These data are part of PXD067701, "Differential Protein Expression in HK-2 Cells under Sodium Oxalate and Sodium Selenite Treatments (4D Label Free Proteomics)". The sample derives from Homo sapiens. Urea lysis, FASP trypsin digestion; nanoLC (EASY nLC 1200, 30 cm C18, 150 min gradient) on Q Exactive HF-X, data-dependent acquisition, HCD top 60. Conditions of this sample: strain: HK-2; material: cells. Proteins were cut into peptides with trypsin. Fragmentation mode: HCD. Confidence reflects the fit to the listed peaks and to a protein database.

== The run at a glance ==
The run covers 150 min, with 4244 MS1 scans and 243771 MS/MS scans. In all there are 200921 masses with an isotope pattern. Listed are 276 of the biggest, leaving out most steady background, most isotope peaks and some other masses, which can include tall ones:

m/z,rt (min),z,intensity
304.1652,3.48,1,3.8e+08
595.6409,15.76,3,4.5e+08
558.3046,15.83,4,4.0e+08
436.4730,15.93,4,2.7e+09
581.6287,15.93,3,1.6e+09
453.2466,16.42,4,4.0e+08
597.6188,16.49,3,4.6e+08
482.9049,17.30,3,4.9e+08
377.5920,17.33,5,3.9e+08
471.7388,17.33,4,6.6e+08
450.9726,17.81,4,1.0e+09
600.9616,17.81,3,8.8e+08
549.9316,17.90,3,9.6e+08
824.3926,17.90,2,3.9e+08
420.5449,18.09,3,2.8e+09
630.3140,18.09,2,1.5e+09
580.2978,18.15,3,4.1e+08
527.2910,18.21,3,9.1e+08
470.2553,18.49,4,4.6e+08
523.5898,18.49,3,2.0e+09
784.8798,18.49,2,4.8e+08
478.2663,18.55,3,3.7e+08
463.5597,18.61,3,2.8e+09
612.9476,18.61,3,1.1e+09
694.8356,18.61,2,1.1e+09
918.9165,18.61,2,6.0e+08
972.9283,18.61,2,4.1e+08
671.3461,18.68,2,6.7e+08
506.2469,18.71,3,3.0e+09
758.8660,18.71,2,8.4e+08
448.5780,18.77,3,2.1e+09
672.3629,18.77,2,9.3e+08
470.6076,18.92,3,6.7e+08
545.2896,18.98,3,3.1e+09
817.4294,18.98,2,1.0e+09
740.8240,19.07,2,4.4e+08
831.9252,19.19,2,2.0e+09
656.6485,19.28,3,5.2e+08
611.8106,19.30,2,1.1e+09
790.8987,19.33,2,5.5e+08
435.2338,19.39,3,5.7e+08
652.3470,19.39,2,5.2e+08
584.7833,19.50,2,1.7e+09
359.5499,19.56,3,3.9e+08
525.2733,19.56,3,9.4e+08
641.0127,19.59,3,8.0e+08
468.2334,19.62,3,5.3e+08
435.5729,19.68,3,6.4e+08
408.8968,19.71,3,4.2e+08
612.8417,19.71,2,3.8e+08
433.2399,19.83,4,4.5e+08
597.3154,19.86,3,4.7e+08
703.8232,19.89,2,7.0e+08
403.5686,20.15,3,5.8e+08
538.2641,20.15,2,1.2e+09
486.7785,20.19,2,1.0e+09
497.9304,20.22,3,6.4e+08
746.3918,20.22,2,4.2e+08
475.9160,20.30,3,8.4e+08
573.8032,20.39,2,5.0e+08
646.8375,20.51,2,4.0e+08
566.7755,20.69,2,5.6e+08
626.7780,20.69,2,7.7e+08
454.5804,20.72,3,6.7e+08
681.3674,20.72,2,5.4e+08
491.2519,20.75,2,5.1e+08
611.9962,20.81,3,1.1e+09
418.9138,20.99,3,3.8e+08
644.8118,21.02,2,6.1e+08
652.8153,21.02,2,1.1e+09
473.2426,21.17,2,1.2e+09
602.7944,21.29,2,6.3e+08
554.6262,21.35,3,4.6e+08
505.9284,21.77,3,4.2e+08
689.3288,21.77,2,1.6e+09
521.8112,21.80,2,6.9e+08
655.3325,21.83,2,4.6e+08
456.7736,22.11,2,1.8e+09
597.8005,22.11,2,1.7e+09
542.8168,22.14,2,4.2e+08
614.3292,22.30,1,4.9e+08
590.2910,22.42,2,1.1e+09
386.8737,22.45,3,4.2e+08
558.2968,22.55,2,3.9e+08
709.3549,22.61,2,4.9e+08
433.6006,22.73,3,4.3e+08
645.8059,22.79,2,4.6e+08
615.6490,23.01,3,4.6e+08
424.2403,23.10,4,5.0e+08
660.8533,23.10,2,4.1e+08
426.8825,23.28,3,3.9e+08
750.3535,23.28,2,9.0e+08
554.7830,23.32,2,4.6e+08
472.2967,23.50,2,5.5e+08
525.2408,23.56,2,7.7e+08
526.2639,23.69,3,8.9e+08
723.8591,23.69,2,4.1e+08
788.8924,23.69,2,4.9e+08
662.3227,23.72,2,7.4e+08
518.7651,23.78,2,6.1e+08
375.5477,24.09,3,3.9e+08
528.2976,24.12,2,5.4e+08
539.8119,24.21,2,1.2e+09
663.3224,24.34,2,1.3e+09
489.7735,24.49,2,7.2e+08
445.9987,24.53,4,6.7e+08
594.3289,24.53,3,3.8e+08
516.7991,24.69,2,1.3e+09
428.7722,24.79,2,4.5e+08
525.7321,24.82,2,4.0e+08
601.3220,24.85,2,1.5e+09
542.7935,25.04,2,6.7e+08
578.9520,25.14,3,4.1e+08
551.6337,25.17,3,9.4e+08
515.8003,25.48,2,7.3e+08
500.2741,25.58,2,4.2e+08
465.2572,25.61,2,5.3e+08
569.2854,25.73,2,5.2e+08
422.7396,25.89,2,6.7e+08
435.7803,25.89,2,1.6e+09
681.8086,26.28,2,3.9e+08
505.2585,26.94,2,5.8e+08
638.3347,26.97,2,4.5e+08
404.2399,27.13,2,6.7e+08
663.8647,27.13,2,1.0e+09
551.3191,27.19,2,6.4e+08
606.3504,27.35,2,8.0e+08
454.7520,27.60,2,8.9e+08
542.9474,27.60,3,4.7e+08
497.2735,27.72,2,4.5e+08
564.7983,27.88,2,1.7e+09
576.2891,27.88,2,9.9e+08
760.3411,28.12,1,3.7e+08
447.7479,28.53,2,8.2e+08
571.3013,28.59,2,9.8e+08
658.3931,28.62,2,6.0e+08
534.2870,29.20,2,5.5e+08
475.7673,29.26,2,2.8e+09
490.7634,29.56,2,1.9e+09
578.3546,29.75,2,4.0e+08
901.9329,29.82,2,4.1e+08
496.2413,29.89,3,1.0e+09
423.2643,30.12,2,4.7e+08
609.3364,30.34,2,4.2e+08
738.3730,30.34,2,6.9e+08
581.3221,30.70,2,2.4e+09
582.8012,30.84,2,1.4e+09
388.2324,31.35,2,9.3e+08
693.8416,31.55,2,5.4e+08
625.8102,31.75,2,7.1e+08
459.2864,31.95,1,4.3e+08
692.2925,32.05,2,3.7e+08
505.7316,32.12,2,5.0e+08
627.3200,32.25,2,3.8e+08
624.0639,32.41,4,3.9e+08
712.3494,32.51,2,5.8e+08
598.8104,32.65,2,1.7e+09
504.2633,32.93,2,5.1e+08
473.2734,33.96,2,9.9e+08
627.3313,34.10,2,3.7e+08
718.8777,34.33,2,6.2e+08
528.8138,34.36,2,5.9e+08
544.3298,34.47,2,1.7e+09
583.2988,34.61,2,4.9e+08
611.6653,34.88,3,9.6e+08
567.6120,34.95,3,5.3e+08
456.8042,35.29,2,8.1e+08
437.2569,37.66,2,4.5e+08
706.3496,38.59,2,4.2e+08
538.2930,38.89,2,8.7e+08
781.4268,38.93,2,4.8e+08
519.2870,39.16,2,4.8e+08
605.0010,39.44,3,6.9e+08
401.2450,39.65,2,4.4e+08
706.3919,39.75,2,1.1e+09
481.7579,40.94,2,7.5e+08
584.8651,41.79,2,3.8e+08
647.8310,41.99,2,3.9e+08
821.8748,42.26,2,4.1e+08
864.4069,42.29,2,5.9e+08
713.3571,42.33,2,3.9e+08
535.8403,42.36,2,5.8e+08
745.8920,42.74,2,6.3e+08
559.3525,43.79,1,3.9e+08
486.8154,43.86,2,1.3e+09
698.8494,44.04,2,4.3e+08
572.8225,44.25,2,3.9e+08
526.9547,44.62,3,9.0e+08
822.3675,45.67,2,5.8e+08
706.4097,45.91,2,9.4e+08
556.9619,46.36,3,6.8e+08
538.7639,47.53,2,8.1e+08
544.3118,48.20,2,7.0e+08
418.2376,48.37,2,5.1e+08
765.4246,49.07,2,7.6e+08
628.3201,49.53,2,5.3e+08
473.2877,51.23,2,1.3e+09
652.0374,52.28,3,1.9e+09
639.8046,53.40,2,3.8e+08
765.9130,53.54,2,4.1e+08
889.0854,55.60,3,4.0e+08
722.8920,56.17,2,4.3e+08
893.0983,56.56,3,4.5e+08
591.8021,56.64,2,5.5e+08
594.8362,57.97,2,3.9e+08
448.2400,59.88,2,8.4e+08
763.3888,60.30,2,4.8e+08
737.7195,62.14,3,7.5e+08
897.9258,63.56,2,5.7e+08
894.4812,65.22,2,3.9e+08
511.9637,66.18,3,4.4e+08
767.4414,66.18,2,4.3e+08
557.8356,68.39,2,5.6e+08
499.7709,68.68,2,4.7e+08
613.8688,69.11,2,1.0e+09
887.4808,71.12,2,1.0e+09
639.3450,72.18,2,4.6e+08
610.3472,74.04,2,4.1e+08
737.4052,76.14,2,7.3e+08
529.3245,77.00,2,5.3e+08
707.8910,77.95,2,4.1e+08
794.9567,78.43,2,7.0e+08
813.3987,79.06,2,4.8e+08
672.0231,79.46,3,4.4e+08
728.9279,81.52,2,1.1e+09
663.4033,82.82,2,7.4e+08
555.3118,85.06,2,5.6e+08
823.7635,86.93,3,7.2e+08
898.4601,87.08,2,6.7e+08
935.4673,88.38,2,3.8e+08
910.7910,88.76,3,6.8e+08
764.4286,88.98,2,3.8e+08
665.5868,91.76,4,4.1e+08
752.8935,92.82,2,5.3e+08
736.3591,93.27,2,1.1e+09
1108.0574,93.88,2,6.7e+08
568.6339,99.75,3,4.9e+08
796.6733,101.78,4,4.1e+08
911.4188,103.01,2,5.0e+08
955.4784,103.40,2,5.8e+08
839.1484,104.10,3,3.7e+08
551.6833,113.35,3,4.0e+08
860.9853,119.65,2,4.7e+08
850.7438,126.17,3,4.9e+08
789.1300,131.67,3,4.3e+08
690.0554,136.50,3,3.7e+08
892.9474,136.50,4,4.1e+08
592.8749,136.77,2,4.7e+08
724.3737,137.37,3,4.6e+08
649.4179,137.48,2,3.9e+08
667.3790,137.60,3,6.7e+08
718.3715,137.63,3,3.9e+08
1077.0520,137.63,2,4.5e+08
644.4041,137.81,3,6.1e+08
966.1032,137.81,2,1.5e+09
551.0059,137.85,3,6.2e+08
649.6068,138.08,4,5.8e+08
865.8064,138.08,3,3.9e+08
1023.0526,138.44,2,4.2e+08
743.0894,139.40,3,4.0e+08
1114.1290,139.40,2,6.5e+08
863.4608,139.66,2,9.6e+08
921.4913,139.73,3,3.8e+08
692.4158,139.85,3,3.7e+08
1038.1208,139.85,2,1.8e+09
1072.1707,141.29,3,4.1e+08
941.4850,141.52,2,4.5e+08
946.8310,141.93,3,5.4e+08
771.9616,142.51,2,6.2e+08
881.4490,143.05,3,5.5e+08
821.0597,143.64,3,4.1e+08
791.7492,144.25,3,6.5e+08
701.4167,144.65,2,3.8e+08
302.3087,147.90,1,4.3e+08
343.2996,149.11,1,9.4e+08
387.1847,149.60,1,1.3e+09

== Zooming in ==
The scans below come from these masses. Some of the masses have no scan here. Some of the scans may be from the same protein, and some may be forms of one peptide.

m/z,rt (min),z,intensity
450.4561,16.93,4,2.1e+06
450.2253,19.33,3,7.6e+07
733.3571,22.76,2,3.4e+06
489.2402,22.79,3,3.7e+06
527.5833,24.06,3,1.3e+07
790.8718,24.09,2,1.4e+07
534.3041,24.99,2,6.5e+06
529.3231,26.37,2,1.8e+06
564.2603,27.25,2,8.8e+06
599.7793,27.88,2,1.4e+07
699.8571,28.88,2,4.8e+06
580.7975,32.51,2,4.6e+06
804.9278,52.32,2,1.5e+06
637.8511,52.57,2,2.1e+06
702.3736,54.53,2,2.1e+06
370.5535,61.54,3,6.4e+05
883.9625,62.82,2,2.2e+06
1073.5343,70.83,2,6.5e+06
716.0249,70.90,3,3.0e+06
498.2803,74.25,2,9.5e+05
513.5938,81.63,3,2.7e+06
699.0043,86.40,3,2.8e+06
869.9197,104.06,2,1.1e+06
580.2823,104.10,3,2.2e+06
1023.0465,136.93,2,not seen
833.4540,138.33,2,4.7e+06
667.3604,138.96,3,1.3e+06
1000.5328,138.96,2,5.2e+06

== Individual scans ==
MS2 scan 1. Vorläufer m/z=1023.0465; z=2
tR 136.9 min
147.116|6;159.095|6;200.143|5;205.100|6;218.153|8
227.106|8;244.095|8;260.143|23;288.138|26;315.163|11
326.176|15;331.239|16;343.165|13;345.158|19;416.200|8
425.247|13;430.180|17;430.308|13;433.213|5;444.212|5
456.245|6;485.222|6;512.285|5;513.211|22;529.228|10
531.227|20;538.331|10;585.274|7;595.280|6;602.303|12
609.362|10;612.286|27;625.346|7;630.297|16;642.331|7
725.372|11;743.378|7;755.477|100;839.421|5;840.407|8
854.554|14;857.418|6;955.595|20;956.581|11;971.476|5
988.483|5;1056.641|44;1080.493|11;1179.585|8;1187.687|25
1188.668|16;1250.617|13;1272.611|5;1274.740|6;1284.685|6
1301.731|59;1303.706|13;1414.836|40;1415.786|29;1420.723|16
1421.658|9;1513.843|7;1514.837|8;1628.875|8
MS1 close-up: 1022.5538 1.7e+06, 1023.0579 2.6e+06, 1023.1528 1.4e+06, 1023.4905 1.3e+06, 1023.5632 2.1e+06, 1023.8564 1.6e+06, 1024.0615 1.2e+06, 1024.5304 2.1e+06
Proposed peptide: TWGADVINMTTVPEVVLAK via the M+1 peak, fairly confident
From: S-methyl-5'-thioadenosine phosphorylase (MTAP, Q13126)
Labelled peaks:
y1: 147.12
imm W: 159.10
y2-18: 200.14
y2: 218.15
internal PE: 227.11
internal GAD: 244.10
a2: 260.14
b2: 288.14
internal VPE: 326.18
y3: 331.24
internal GADV: 343.17
b3: 345.16
b4: 416.20
internal VPEV: 425.25
internal WGAD: 430.18
y4: 430.31
b5-18: 513.21
b5: 531.23
internal PEVVL: 538.33
a6: 602.30
b6-18: 612.29
b6: 630.30
b7-18: 725.37
b7: 743.38
y7: 755.48
b8-18: 839.42
b8-17: 840.41
y8: 854.55
b8: 857.42
y9: 955.60
y10: 1056.64
y11: 1187.69
b12-17: 1272.61
y12: 1301.73

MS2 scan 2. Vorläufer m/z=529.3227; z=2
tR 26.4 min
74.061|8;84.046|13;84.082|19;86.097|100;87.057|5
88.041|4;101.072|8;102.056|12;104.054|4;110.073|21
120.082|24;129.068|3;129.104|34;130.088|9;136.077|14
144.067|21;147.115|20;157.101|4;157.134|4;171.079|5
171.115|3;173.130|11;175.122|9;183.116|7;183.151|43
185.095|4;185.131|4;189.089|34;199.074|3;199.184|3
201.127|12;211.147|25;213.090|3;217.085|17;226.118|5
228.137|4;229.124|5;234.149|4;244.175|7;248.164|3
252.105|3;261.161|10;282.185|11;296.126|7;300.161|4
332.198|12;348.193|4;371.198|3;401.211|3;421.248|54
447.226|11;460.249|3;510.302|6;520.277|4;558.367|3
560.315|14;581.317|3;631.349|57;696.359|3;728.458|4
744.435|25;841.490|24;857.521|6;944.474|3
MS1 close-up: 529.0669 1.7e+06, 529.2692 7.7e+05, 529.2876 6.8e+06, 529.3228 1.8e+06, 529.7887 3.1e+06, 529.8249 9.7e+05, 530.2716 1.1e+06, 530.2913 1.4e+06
Proposed peptide: VTEAVVAGIAK, tentative
From: Trifunctional purine biosynthetic protein adenosine-3 (GART, P22102), if the peptide is right
Labelled peaks:
imm T: 74.06
imm E-18: 84.05
imm K-17: 84.08
imm L/I: 86.10
imm E: 102.06
y1-18: 129.10
y1-17: 130.09
y1: 147.12
a2: 173.13
b2-18: 183.12
b2: 201.13
internal VAG: 228.14
internal EAV: 300.16
b4: 401.21
y6: 558.37
y9: 857.52

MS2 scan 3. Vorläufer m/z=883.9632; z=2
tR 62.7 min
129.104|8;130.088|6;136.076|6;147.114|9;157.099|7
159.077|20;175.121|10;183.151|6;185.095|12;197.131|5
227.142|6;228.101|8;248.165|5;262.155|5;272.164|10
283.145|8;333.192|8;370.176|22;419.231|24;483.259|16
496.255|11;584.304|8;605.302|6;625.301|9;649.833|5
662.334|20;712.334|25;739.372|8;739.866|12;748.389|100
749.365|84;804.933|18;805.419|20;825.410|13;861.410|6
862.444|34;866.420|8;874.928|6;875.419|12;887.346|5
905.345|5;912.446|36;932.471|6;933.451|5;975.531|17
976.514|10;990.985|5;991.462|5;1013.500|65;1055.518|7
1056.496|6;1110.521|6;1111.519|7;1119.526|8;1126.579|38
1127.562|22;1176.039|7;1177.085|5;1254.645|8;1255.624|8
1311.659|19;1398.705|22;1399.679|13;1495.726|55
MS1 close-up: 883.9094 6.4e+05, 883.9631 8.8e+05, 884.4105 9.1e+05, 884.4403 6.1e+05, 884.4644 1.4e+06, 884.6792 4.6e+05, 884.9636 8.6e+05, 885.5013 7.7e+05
Proposed peptide: SALPSGQLTSLSEYASR, confident
From: Heat shock protein 75 kDa, mitochondrial (TRAP1, Q12931)
Labelled peaks:
imm Y: 136.08
internal PS-28: 157.10
b2: 159.08
y1: 175.12
internal PS: 185.10
y2: 262.16
b3: 272.16
y3: 333.19
internal PSGQ: 370.18
internal PSGQL: 483.26
y4: 496.26
y5: 625.30
y6: 712.33
y14-18(2+): 739.37
y14-17(2+): 739.87
y14(2+): 748.39
y15(2+): 804.93
y7: 825.41
y8: 912.45
y9: 1013.50
y10: 1126.58
y11: 1254.65
y12: 1311.66
y13: 1398.71
y14: 1495.73

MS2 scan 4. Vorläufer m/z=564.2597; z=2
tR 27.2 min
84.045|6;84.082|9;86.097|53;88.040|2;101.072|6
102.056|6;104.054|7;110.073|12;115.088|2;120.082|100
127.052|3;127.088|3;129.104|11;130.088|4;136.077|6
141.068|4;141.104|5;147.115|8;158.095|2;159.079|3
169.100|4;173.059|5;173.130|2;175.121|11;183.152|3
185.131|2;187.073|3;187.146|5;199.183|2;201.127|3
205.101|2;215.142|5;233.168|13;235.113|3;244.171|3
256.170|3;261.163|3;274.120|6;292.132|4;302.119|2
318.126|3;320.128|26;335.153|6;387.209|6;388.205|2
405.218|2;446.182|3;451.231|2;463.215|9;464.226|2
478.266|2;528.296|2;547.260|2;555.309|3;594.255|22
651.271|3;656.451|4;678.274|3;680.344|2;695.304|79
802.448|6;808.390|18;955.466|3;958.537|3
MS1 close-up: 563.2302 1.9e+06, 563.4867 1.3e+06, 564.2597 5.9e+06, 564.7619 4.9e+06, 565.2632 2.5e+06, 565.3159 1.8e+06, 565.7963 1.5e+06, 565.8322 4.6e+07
Proposed peptide: GDFITMQC(cam)R, confident
From: Actin-like protein 6A (ACTL6A, O96019)
Labelled peaks:
imm Q-17: 84.05
imm L/I: 86.10
imm D: 88.04
imm Q: 101.07
imm M: 104.05
imm F: 120.08
y1-17: 158.10
b2: 173.06
y1: 175.12
internal IT-28: 187.15
internal IT: 215.14
internal FI-28: 233.17
internal FI: 261.16
a3: 292.13
b3-18: 302.12
y2-17: 318.13
b3: 320.13
y2: 335.15
y3-17: 446.18
y3: 463.22
y4: 594.26
y5-17: 678.27
y5: 695.30
y6: 808.39
y7: 955.47

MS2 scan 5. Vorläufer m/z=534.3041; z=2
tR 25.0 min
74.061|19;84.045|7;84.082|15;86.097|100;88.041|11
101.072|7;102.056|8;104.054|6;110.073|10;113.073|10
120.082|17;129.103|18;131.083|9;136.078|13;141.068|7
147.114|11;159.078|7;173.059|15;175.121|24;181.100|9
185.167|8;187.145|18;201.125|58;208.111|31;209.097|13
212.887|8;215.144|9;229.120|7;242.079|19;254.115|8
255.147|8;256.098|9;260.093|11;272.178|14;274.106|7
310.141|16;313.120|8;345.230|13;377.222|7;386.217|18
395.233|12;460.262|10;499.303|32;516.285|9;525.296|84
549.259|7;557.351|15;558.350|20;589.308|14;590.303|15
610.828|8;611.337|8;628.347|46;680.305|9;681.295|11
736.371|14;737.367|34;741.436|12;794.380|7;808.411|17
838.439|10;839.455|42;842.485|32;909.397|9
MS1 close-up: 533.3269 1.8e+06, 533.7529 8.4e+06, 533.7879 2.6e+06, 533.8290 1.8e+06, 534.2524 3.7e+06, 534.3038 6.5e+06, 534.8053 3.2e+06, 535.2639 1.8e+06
Proposed peptide: QPTLEINPR, confident
From: Heat shock protein 75 kDa, mitochondrial (TRAP1, Q12931)
Labelled peaks:
imm T: 74.06
imm E-18: 84.05
imm L/I: 86.10
a1: 101.07
imm E: 102.06
y1: 175.12
b2-18: 208.11
b2-17: 209.10
y2-17: 255.15
y2: 272.18
b3-17: 310.14
y3: 386.22
y4: 499.30
precursor-18(2+): 525.30
y5: 628.35
y6: 741.44
y7: 842.49

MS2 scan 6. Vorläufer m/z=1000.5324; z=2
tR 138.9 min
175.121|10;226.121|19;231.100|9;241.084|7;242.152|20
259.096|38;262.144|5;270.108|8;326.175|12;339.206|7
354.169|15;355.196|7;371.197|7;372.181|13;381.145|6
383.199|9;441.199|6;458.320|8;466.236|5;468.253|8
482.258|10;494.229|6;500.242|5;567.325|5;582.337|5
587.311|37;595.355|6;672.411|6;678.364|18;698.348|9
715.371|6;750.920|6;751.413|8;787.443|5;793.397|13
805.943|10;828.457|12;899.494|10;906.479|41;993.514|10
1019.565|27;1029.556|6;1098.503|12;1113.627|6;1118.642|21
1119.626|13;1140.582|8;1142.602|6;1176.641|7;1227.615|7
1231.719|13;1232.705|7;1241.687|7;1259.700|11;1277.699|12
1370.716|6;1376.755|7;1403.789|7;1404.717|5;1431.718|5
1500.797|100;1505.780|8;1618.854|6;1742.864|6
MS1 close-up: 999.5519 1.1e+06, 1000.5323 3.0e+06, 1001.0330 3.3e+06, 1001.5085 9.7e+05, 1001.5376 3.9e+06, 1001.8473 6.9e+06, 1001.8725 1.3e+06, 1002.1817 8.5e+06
Proposed peptide: EEIQPGDIVIIDQFIDR, confident
From: S-methyl-5'-thioadenosine phosphorylase (MTAP, Q13126)
Labelled peaks:
y1: 175.12
internal QP: 226.12
a2: 231.10
b2-18: 241.08
internal IQ: 242.15
b2: 259.10
internal IQP: 339.21
b3-18: 354.17
internal EIQ: 371.20
b3: 372.18
internal PGDI: 383.20
internal EIQP: 468.25
b4: 500.24
internal PGDIVI: 595.36
y5: 678.36
y13(2+): 750.92
y6: 793.40
y14-18(2+): 805.94
y7: 906.48
y8: 1019.57
y9: 1118.64
y10: 1231.72

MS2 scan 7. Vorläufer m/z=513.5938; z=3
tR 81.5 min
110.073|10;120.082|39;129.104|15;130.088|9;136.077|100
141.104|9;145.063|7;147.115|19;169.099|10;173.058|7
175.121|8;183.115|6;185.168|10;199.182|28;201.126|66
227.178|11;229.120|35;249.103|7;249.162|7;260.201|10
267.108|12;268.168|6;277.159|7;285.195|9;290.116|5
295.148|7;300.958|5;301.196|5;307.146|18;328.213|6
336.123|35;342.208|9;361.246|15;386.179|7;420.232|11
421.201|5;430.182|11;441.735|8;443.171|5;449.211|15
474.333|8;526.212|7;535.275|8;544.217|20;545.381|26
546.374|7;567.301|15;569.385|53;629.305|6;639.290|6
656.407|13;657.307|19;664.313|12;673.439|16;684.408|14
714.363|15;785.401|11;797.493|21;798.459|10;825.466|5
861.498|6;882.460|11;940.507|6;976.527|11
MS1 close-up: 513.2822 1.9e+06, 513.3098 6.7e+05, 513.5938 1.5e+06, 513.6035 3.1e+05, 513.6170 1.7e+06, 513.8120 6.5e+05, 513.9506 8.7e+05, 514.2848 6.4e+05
Proposed peptide: EHYNIPAFFLC(cam)K, confident
From: Actin-like protein 6A (ACTL6A, O96019)
Labelled peaks:
imm H: 110.07
imm F: 120.08
y1-18: 129.10
y1-17: 130.09
imm Y: 136.08
y1: 147.12
b2-18: 249.10
b2: 267.11
y2-17: 290.12
y2: 307.15
y3: 420.23
b3: 430.18
y7(2+): 441.74
b4-18: 526.21
b4: 544.22
y4: 567.30
b5-18: 639.29
b5: 657.31
y5: 714.36
y6: 785.40
y7: 882.46

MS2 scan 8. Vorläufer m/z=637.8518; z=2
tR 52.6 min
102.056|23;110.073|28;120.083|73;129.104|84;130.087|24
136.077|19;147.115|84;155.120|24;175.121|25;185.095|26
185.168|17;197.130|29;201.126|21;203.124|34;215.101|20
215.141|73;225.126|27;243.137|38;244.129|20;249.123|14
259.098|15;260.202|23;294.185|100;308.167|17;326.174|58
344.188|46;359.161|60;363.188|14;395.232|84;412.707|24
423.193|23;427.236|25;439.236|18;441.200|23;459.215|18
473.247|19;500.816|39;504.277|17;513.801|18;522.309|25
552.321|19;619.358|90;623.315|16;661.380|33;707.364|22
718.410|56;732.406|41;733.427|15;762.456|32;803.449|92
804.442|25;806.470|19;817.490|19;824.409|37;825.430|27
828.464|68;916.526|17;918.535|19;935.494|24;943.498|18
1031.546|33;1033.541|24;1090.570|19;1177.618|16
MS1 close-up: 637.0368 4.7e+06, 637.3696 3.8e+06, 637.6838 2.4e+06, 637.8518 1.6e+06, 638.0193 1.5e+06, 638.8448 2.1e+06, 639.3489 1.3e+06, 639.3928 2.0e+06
Proposed peptide: SGVDIAAGNMLVK, confident
From: Trifunctional purine biosynthetic protein adenosine-3 (GART, P22102)
Labelled peaks:
y1-18: 129.10
y1-17: 130.09
y1: 147.12
b3: 244.13
b4: 359.16
y6: 661.38
y7: 732.41
y8: 803.45
y9: 916.53
y10: 1031.55

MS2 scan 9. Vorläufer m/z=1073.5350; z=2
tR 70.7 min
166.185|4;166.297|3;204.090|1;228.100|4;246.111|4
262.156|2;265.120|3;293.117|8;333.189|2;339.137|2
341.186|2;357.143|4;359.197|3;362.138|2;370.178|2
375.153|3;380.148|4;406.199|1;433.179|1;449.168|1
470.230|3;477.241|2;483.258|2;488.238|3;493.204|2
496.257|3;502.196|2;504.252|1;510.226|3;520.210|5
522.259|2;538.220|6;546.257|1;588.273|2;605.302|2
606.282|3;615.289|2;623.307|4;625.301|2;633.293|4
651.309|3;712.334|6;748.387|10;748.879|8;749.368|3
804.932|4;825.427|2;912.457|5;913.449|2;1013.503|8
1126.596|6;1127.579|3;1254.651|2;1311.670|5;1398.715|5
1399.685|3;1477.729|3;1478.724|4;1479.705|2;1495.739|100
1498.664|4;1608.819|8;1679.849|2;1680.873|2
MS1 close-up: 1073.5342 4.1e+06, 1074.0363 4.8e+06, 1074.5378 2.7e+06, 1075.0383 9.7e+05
Against scan 3, this peptide measures about 379.14 Da heavier. Recurring here: that scan's y9, y10, y11, y12, y13, y14, y14(2+) and y15(2+). Moved by the same mass: scan 3's b2 to 538.22 (b5 here), b3 to 651.31 (b6 here).
Proposed peptide: YESSALPSGQLTSLSEYASR, confident
From: Heat shock protein 75 kDa, mitochondrial (TRAP1, Q12931)
Labelled peaks:
internal SSA-18: 228.10
internal SSA: 246.11
y2: 262.16
a2: 265.12
b2: 293.12
y3: 333.19
internal SSAL: 359.20
b3-18: 362.14
internal PSGQ: 370.18
internal ESSA: 375.15
b3: 380.15
b4-18: 449.17
y4: 496.26
a5: 510.23
b5-18: 520.21
b5: 538.22
a6: 623.31
y5: 625.30
b6-18: 633.29
b6: 651.31
y6: 712.33
y14(2+): 748.39
y15(2+): 804.93
y7: 825.43
y8: 912.46
y9: 1013.50
y10: 1126.60
y11: 1254.65
y12: 1311.67
y13: 1398.72
y14-18: 1477.73
y14-17: 1478.72
y14: 1495.74
y15: 1608.82
y16: 1679.85

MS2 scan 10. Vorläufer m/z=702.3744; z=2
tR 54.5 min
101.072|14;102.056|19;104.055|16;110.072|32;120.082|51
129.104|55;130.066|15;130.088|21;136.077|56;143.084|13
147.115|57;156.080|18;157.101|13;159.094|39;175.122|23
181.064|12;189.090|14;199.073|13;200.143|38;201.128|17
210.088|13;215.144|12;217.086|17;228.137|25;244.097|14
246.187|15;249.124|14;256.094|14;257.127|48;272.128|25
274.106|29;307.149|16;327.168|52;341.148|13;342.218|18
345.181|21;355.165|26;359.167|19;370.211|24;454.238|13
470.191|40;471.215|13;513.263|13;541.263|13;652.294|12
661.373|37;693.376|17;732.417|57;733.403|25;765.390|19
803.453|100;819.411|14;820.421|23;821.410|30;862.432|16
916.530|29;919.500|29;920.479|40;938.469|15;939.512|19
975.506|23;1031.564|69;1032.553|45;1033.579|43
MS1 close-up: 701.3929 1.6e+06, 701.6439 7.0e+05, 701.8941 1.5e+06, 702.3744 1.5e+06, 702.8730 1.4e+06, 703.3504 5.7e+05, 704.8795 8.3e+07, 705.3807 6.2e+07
Against scan 8, the neutral mass is about 129.05 Da heavier. The peaks in common include that scan's y1, y6, y7, y8, y9 and y10.
Proposed peptide: ESGVDIAAGNMLVK, confident
From: Trifunctional purine biosynthetic protein adenosine-3 (GART, P22102)
Labelled peaks:
a1: 102.06
imm M: 104.06
y1-18: 129.10
y1-17: 130.09
y1: 147.12
a2: 189.09
b2-18: 199.07
b2: 217.09
y2: 246.19
b3-18: 256.09
internal GVD: 272.13
b3: 274.11
b4-18: 355.17
b5-18: 470.19
y6: 661.37
precursor-18(2+): 693.38
y7: 732.42
y8: 803.45
y9: 916.53
y10: 1031.56

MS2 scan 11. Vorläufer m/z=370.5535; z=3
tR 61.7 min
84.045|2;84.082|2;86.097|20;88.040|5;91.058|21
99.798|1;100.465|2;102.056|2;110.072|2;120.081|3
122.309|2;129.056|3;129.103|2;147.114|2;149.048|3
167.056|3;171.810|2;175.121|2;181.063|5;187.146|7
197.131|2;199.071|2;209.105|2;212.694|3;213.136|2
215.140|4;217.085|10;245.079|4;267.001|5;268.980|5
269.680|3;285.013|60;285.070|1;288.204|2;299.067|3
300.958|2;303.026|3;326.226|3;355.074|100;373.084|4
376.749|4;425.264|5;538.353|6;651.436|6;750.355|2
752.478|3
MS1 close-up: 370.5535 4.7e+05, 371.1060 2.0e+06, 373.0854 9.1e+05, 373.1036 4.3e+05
Proposed peptide: DELTLLHLR, confident
From: Heat shock protein 75 kDa, mitochondrial (TRAP1, Q12931)
Labelled peaks:
imm E-18: 84.05
imm L/I: 86.10
a1: 88.04
imm E: 102.06
imm H: 110.07
y1: 175.12
y3(2+): 213.14
a2: 217.09
b2: 245.08
y4(2+): 269.68
y2: 288.20
y5(2+): 326.23
y6(2+): 376.75
y3: 425.26
y4: 538.35
y5: 651.44
y6: 752.48

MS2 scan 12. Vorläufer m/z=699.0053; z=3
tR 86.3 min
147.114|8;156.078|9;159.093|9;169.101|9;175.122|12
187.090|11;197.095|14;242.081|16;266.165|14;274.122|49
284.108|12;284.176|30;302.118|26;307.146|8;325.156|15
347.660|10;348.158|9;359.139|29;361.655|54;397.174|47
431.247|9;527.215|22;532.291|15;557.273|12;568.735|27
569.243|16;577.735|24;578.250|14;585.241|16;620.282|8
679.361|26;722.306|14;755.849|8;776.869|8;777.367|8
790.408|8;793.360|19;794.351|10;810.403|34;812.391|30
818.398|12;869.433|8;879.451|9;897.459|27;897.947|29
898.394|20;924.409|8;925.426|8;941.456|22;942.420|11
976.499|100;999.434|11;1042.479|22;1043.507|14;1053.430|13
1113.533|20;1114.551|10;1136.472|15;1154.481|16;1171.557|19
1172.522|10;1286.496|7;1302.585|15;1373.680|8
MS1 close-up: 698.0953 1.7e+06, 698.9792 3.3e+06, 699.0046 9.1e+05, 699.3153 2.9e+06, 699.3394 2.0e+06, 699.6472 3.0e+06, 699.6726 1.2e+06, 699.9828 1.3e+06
Proposed peptide: DWGLAEFYHPAQEYNVR, fairly confident
From: Casein kinase II subunit alpha' (CSNK2A2, P19784)
Labelled peaks:
imm W: 159.09
y1: 175.12
a2: 274.12
b2-18: 284.11
b2: 302.12
internal AEF: 348.16
b3: 359.14
y9(2+): 557.27
y12(2+): 776.87
y12(2+) isotope: 777.37
y6-18: 790.41
y13(2+): 812.39
y7: 879.45
y15(2+): 897.46
y8: 976.50
y9: 1113.53

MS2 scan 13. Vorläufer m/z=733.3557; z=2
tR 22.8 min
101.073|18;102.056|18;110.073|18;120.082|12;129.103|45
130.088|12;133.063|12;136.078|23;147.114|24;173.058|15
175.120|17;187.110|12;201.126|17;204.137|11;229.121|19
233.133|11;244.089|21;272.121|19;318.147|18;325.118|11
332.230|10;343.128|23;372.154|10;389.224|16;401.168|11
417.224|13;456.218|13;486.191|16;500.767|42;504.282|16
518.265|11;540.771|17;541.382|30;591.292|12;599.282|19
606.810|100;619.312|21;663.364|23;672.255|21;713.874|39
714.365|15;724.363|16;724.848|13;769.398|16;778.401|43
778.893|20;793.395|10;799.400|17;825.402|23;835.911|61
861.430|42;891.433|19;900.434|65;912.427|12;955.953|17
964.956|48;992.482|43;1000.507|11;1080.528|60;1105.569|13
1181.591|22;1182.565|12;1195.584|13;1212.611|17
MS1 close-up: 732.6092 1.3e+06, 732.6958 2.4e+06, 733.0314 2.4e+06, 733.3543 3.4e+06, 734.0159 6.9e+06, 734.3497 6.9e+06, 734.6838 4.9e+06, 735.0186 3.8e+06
Proposed peptide: DGSTLMEIDGDKGK, confident
From: Actin-like protein 6A (ACTL6A, O96019)
Labelled peaks:
imm E: 102.06
y1-18: 129.10
y1-17: 130.09
y1: 147.11
b2: 173.06
y2-17: 187.11
y2: 204.14
y3: 332.23
b4-18: 343.13
b5-18: 456.22
y5: 504.28
y6: 619.31
precursor-17(2+): 724.85
y8: 861.43
y9: 992.48
y10: 1105.57

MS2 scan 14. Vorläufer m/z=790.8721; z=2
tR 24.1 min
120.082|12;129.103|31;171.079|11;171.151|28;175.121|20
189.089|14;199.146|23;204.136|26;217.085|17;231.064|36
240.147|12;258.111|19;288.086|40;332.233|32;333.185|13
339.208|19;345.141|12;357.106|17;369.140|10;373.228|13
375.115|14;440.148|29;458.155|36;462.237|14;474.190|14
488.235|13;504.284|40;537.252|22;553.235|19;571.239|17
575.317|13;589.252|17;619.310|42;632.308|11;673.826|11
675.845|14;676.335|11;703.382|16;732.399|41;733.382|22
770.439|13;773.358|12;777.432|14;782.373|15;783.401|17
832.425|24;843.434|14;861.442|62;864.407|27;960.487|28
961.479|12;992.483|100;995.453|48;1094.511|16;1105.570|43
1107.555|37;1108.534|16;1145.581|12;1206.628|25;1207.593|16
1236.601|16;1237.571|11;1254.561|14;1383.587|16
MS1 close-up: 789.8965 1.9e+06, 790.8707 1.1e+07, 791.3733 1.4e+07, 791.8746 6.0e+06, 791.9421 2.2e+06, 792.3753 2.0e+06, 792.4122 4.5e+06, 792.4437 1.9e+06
Compared with scan 13, this peptide measures about 115.03 Da heavier. Recurring here: that scan's y2, y3, y5, y6, y8, y9 and y10. Shifted by that mass: that scan's b2 to 288.09 (b3 here).
Proposed peptide: DDGSTLMEIDGDKGK, confident
From: Actin-like protein 6A (ACTL6A, O96019)
Labelled peaks:
y1-18: 129.10
internal ST-18: 171.08
internal ST: 189.09
y2: 204.14
b2: 231.06
b3: 288.09
y3: 332.23
b4-18: 357.11
b4: 375.12
b5-18: 458.16
y9-17(2+): 488.24
y5: 504.28
b6-18: 571.24
b6: 589.25
y6: 619.31
y13(2+): 675.85
y7: 732.40
y8-18: 843.43
y8: 861.44
y9: 992.48
y10: 1105.57
y11: 1206.63

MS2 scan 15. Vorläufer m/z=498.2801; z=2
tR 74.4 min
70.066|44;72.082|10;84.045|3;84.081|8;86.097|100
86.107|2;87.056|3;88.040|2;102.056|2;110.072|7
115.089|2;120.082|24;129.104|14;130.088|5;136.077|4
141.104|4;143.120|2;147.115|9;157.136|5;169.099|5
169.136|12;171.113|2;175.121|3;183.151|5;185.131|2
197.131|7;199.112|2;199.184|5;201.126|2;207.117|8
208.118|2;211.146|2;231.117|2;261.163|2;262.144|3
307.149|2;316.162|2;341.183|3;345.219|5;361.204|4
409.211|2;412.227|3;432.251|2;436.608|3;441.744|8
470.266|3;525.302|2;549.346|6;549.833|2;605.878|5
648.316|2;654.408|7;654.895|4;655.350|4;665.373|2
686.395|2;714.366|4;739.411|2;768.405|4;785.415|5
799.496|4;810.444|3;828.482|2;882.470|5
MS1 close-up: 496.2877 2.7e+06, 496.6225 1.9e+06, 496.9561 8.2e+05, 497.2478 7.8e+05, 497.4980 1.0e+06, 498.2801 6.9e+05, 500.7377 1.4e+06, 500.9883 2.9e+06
Relative to scan 7, this peptide measures about 543.21 Da lighter. The peaks in common include scan 7's y1, y2, y5, y6, y7 and y7(2+).
Proposed peptide: IPAFFLC(cam)K, leaning
From: Actin-like protein 6A (ACTL6A, O96019) (or a close relative), if the peptide is right
Labelled peaks:
imm P: 70.07
imm K-17: 84.08
imm L/I: 86.10
imm F: 120.08
y1-18: 129.10
y1-17: 130.09
internal PA-28: 141.10
y1: 147.12
internal PA: 169.10
a2: 183.15
b2: 211.15
internal FL: 261.16
y2: 307.15
y7(2+): 441.74
y5: 714.37
y6: 785.42
y7: 882.47

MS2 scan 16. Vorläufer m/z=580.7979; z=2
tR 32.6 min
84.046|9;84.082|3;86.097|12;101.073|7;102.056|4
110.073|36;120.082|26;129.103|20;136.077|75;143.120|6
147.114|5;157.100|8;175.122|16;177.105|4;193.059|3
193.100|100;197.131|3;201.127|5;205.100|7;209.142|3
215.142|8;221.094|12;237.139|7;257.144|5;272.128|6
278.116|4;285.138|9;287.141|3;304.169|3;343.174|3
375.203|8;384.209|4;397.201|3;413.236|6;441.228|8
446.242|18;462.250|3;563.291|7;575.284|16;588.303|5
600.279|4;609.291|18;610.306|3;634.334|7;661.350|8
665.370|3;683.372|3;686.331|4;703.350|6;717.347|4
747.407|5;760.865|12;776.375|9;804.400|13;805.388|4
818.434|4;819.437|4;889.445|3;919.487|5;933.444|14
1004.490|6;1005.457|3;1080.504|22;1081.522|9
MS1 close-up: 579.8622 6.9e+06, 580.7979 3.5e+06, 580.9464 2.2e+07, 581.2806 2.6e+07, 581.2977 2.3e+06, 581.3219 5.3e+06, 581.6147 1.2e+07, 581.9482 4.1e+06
Proposed peptide: GVDLDAQTWR, leaning
From: Trifunctional purine biosynthetic protein adenosine-3 (GART, P22102), if the peptide is right
Labelled peaks:
imm Q-17: 84.05
imm L/I: 86.10
imm Q: 101.07
a2: 129.10
b2: 157.10
y1: 175.12
b3: 272.13
y3: 462.25
y5: 661.35
y6: 776.38
y7: 889.45
y8: 1004.49

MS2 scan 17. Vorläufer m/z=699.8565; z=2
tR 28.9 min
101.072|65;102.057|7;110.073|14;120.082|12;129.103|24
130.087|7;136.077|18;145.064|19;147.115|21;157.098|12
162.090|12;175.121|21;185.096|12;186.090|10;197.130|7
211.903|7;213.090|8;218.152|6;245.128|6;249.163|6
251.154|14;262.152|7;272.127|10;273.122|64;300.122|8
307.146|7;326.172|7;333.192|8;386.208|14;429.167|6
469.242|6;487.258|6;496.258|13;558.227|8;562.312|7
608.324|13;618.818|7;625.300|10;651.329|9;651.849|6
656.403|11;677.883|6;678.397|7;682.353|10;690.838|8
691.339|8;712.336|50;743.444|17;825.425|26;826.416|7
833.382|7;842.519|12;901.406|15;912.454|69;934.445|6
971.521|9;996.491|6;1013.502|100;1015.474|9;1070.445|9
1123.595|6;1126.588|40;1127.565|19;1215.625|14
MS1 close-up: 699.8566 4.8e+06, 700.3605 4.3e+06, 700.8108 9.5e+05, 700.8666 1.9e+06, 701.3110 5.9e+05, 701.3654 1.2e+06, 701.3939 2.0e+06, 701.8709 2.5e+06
Compared with scan 3, the neutral mass is about 368.21 Da lighter. The peaks in common include scan 3's y3, y4, y5, y6, y7, y8, y9 and y10.
Proposed peptide: SGQLTSLSEYASR, confident
From: Heat shock protein 75 kDa, mitochondrial (TRAP1, Q12931)
Labelled peaks:
imm Q: 101.07
imm E: 102.06
imm Y: 136.08
b2: 145.06
y1: 175.12
internal GQ: 186.09
a3: 245.13
y2: 262.15
b3: 273.12
y3: 333.19
b4: 386.21
b5-18: 469.24
b5: 487.26
y4: 496.26
y11-18(2+): 618.82
y5: 625.30
precursor-17(2+): 691.34
y6: 712.34
y7: 825.43
y8: 912.45
y9: 1013.50
y10: 1126.59

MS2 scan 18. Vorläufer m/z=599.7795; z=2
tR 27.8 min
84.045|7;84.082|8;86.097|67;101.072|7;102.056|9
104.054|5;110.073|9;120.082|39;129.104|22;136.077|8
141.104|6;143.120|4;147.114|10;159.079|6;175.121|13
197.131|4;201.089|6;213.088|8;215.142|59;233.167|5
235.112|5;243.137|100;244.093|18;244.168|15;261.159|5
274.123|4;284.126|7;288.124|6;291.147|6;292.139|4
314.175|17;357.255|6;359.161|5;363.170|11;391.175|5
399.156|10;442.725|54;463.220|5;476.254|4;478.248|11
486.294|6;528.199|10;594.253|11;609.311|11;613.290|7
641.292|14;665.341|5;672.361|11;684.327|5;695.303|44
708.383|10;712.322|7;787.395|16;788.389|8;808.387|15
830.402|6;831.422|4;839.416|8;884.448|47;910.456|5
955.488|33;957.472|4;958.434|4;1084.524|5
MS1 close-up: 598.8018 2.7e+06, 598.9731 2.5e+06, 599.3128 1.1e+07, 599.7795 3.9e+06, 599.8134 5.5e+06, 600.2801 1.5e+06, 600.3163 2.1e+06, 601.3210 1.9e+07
Relative to scan 4, the neutral mass is about 71.04 Da heavier. The peaks in common include that scan's y1, y4, y5 and y6. Moved by the same mass: that scan's b2 to 244.09 (b3 here).
Proposed peptide: AGDFITMQC(cam)R, fairly confident
From: Actin-like protein 6A (ACTL6A, O96019)
Labelled peaks:
imm Q-17: 84.05
imm L/I: 86.10
a2: 101.07
imm M: 104.05
imm F: 120.08
y1: 175.12
b3: 244.09
y4: 594.25
y5: 695.30
y6: 808.39

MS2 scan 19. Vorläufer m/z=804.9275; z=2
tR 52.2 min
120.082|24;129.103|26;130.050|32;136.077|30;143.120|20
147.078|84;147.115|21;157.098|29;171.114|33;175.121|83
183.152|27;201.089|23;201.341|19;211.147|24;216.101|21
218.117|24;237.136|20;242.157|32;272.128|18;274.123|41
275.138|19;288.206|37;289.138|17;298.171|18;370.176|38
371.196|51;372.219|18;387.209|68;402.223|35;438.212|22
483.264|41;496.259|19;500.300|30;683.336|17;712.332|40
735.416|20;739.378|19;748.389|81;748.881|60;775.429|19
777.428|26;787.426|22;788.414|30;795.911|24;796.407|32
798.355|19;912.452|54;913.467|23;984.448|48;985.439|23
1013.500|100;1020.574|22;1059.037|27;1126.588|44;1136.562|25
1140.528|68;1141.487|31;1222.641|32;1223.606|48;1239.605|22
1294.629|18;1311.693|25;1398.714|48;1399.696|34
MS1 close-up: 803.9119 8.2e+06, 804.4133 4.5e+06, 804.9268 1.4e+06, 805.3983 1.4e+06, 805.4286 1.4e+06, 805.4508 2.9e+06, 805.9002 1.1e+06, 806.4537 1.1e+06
Compared with scan 3, the neutral mass is about 158.07 Da lighter. Recurring here: that scan's y1, y4, y6, y8, y9, y10, y13 and y14(2+).
Proposed peptide: LPSGQLTSLSEYASR, confident
From: Heat shock protein 75 kDa, mitochondrial (TRAP1, Q12931)
Labelled peaks:
imm Y: 136.08
y1: 175.12
a2: 183.15
b2: 211.15
internal PSGQ: 370.18
b5: 483.26
y4: 496.26
y6: 712.33
y14-18(2+): 739.38
y14(2+): 748.39
precursor-18(2+): 795.91
precursor-17(2+): 796.41
y8: 912.45
y9: 1013.50
y10: 1126.59
y12-17: 1294.63
y12: 1311.69
y13: 1398.71

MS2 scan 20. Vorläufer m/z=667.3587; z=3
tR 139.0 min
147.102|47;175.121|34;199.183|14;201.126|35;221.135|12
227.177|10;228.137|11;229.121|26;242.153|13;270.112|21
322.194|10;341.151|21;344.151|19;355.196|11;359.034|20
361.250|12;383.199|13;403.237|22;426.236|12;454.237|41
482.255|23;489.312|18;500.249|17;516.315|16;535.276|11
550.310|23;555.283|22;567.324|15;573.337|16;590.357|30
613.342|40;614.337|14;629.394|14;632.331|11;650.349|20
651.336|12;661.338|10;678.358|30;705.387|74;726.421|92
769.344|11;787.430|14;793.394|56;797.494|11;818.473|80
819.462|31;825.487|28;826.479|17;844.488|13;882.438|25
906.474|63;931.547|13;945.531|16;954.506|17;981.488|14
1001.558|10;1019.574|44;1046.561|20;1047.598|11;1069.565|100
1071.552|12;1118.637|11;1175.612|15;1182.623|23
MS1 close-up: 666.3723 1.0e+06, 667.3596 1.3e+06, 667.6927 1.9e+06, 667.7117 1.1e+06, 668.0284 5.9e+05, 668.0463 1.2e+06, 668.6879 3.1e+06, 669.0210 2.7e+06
The same neutral mass as scan 6, at another charge and at about the same time. Recurring here: that scan's b4, y1, y5, y6, y7, y8 and y9.
Proposed peptide: EEIQPGDIVIIDQFIDR, confident
From: S-methyl-5'-thioadenosine phosphorylase (MTAP, Q13126)
Labelled peaks:
y1: 175.12
y3: 403.24
b4: 500.25
y4: 550.31
precursor-18(3+): 661.34
y5: 678.36
b7: 769.34
y6: 793.39
b8: 882.44
y7: 906.47
b9: 981.49
y8-18: 1001.56
y8: 1019.57
y9: 1118.64

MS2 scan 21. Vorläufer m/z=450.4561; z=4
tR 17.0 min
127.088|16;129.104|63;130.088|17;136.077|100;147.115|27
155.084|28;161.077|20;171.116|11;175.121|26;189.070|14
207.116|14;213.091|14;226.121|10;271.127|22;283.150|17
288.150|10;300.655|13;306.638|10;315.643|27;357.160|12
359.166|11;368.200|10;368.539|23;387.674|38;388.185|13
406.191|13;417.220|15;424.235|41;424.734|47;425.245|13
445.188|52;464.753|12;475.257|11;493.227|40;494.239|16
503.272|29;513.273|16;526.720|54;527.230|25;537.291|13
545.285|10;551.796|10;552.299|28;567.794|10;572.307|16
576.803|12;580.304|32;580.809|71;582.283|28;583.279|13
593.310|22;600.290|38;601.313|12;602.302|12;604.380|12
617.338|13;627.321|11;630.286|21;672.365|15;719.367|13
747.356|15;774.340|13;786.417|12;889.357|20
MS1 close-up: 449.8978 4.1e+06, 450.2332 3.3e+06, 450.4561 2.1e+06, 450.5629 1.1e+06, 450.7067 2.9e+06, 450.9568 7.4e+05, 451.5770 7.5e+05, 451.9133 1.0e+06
Proposed peptide: MRPQSFYDGSHSC(cam)AR, confident
From: S-methyl-5'-thioadenosine phosphorylase (MTAP, Q13126)
Labelled peaks:
imm Y: 136.08
y1: 175.12
b2-17: 271.13
b2: 288.15
b5(2+): 300.66
y5-18(2+): 306.64
y5(2+): 315.64
y6(2+): 359.17
y7(2+): 387.67
y3: 406.19
y8(2+): 445.19
y4: 493.23
b4: 513.27
y9(2+): 526.72
a5: 572.31
b5-18: 582.28
b5-17: 583.28
b5: 600.29
y5: 630.29
b6: 747.36
y7: 774.34
y8: 889.36

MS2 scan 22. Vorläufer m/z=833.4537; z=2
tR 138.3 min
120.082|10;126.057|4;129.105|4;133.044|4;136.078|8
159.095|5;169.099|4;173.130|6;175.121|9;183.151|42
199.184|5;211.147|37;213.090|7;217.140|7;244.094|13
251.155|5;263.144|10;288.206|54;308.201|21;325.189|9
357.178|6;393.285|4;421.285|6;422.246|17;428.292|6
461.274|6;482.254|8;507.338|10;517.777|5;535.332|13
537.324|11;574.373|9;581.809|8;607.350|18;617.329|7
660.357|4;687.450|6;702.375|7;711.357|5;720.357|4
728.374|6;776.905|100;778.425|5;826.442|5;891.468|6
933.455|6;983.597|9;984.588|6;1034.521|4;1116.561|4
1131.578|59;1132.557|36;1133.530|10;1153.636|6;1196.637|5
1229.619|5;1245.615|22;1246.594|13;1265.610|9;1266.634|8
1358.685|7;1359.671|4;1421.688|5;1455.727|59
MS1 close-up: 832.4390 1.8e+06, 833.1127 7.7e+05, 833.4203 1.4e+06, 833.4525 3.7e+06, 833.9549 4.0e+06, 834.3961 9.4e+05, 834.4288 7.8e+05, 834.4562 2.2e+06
Proposed peptide: LPPLNPTSWWADLR, confident
From: Protein spinster homolog 1 (SPNS1, Q9H2V7)
Labelled peaks:
imm W: 159.10
y1: 175.12
a2: 183.15
b2: 211.15
y2: 288.21
b3: 308.20
internal PLN: 325.19
b4: 421.29
internal PPLN: 422.25
a5: 507.34
b5: 535.33
y5: 660.36
y12(2+): 728.37
y13(2+): 776.91
y7: 933.46
y8: 1034.52
y9: 1131.58
y10: 1245.62
y11: 1358.69
y12: 1455.73

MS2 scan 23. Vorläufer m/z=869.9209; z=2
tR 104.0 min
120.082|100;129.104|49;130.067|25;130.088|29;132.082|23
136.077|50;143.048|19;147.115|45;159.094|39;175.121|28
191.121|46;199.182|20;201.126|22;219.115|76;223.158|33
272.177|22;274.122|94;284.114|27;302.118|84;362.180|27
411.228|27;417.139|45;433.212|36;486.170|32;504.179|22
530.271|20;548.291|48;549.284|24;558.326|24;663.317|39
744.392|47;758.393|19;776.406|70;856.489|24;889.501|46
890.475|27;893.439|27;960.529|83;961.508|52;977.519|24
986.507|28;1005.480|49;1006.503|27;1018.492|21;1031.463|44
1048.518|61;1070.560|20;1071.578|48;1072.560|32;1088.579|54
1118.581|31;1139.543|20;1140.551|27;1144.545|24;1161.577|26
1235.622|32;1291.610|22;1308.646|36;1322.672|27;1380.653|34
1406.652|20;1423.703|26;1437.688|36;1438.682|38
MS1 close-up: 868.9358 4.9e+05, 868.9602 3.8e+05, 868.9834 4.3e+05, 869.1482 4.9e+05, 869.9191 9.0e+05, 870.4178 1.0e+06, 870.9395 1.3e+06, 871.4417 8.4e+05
Proposed peptide: DWDSFQAILDHTYK, confident
From: Actin-like protein 6A (ACTL6A, O96019)
Labelled peaks:
imm F: 120.08
y1-18: 129.10
y1-17: 130.09
imm Y: 136.08
y1: 147.12
imm W: 159.09
a2: 274.12
b2: 302.12
y3: 411.23
b3: 417.14
b4-18: 486.17
b4: 504.18
y4-18: 530.27
y4: 548.29
y5: 663.32
y6-18: 758.39
y6: 776.41
y7: 889.50
y8: 960.53
y9-18: 1070.56
y9-17: 1071.58
y9: 1088.58
y10: 1235.62
y11: 1322.67
y12: 1437.69
y12 isotope: 1438.68

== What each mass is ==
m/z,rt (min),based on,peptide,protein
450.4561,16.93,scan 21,MRPQSFYDGSHSC(cam)AR,MTAP
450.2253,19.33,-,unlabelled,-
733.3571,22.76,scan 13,DGSTLMEIDGDKGK,ACTL6A
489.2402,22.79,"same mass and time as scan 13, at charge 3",DGSTLMEIDGDKGK,ACTL6A
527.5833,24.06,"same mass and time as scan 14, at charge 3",DDGSTLMEIDGDKGK,ACTL6A
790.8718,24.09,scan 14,DDGSTLMEIDGDKGK,ACTL6A
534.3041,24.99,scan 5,QPTLEINPR,TRAP1
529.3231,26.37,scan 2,VTEAVVAGIAK (only a guess),"GART, if the peptide is right"
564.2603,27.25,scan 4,GDFITMQC(cam)R,ACTL6A
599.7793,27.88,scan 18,AGDFITMQC(cam)R,ACTL6A
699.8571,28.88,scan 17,SGQLTSLSEYASR,TRAP1
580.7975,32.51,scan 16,GVDLDAQTWR (uncertain),"GART, if the peptide is right"
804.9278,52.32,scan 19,LPSGQLTSLSEYASR,TRAP1
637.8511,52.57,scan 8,SGVDIAAGNMLVK,GART
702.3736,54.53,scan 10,ESGVDIAAGNMLVK,GART
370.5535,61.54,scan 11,DELTLLHLR,TRAP1
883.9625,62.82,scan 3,SALPSGQLTSLSEYASR,TRAP1
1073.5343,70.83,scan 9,YESSALPSGQLTSLSEYASR,TRAP1
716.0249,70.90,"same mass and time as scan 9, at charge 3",YESSALPSGQLTSLSEYASR,TRAP1
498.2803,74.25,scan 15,IPAFFLC(cam)K (uncertain),"ACTL6A (or a close relative), if the peptide is right"
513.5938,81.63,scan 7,EHYNIPAFFLC(cam)K,ACTL6A
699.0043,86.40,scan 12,DWGLAEFYHPAQEYNVR,CSNK2A2
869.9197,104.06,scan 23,DWDSFQAILDHTYK,ACTL6A
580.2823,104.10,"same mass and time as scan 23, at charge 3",DWDSFQAILDHTYK,ACTL6A
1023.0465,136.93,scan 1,TWGADVINMTTVPEVVLAK via the M+1 peak,MTAP
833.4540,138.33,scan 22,LPPLNPTSWWADLR,SPNS1
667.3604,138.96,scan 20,EEIQPGDIVIIDQFIDR,MTAP
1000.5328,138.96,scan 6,EEIQPGDIVIIDQFIDR,MTAP

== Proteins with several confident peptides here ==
- Scans 1, 6, 20 and 21: 3 peptides of S-methyl-5'-thioadenosine phosphorylase (MTAP, Q13126). These scans cover residues 100-116, 119-133 and 188-206 of its 283 residues.
- Scans 3, 5, 9, 11, 17 and 19: 6 peptides of Heat shock protein 75 kDa, mitochondrial (TRAP1, Q12931). These scans cover residues 470-489, 532-540 and 639-647 of its 704 residues.
- Scans 4, 7, 13, 14, 18 and 23: 6 peptides of Actin-like protein 6A (ACTL6A, O96019). These scans cover residues 48-62, 95-108, 142-153 and 198-207 of its 429 residues. Scan 15 may belong here too.
- Scans 8 and 10: 2 peptides of Trifunctional purine biosynthetic protein adenosine-3 (GART, P22102). These scans cover residues 439-452 of its 1010 residues. Scans 2 and 16 may belong here too.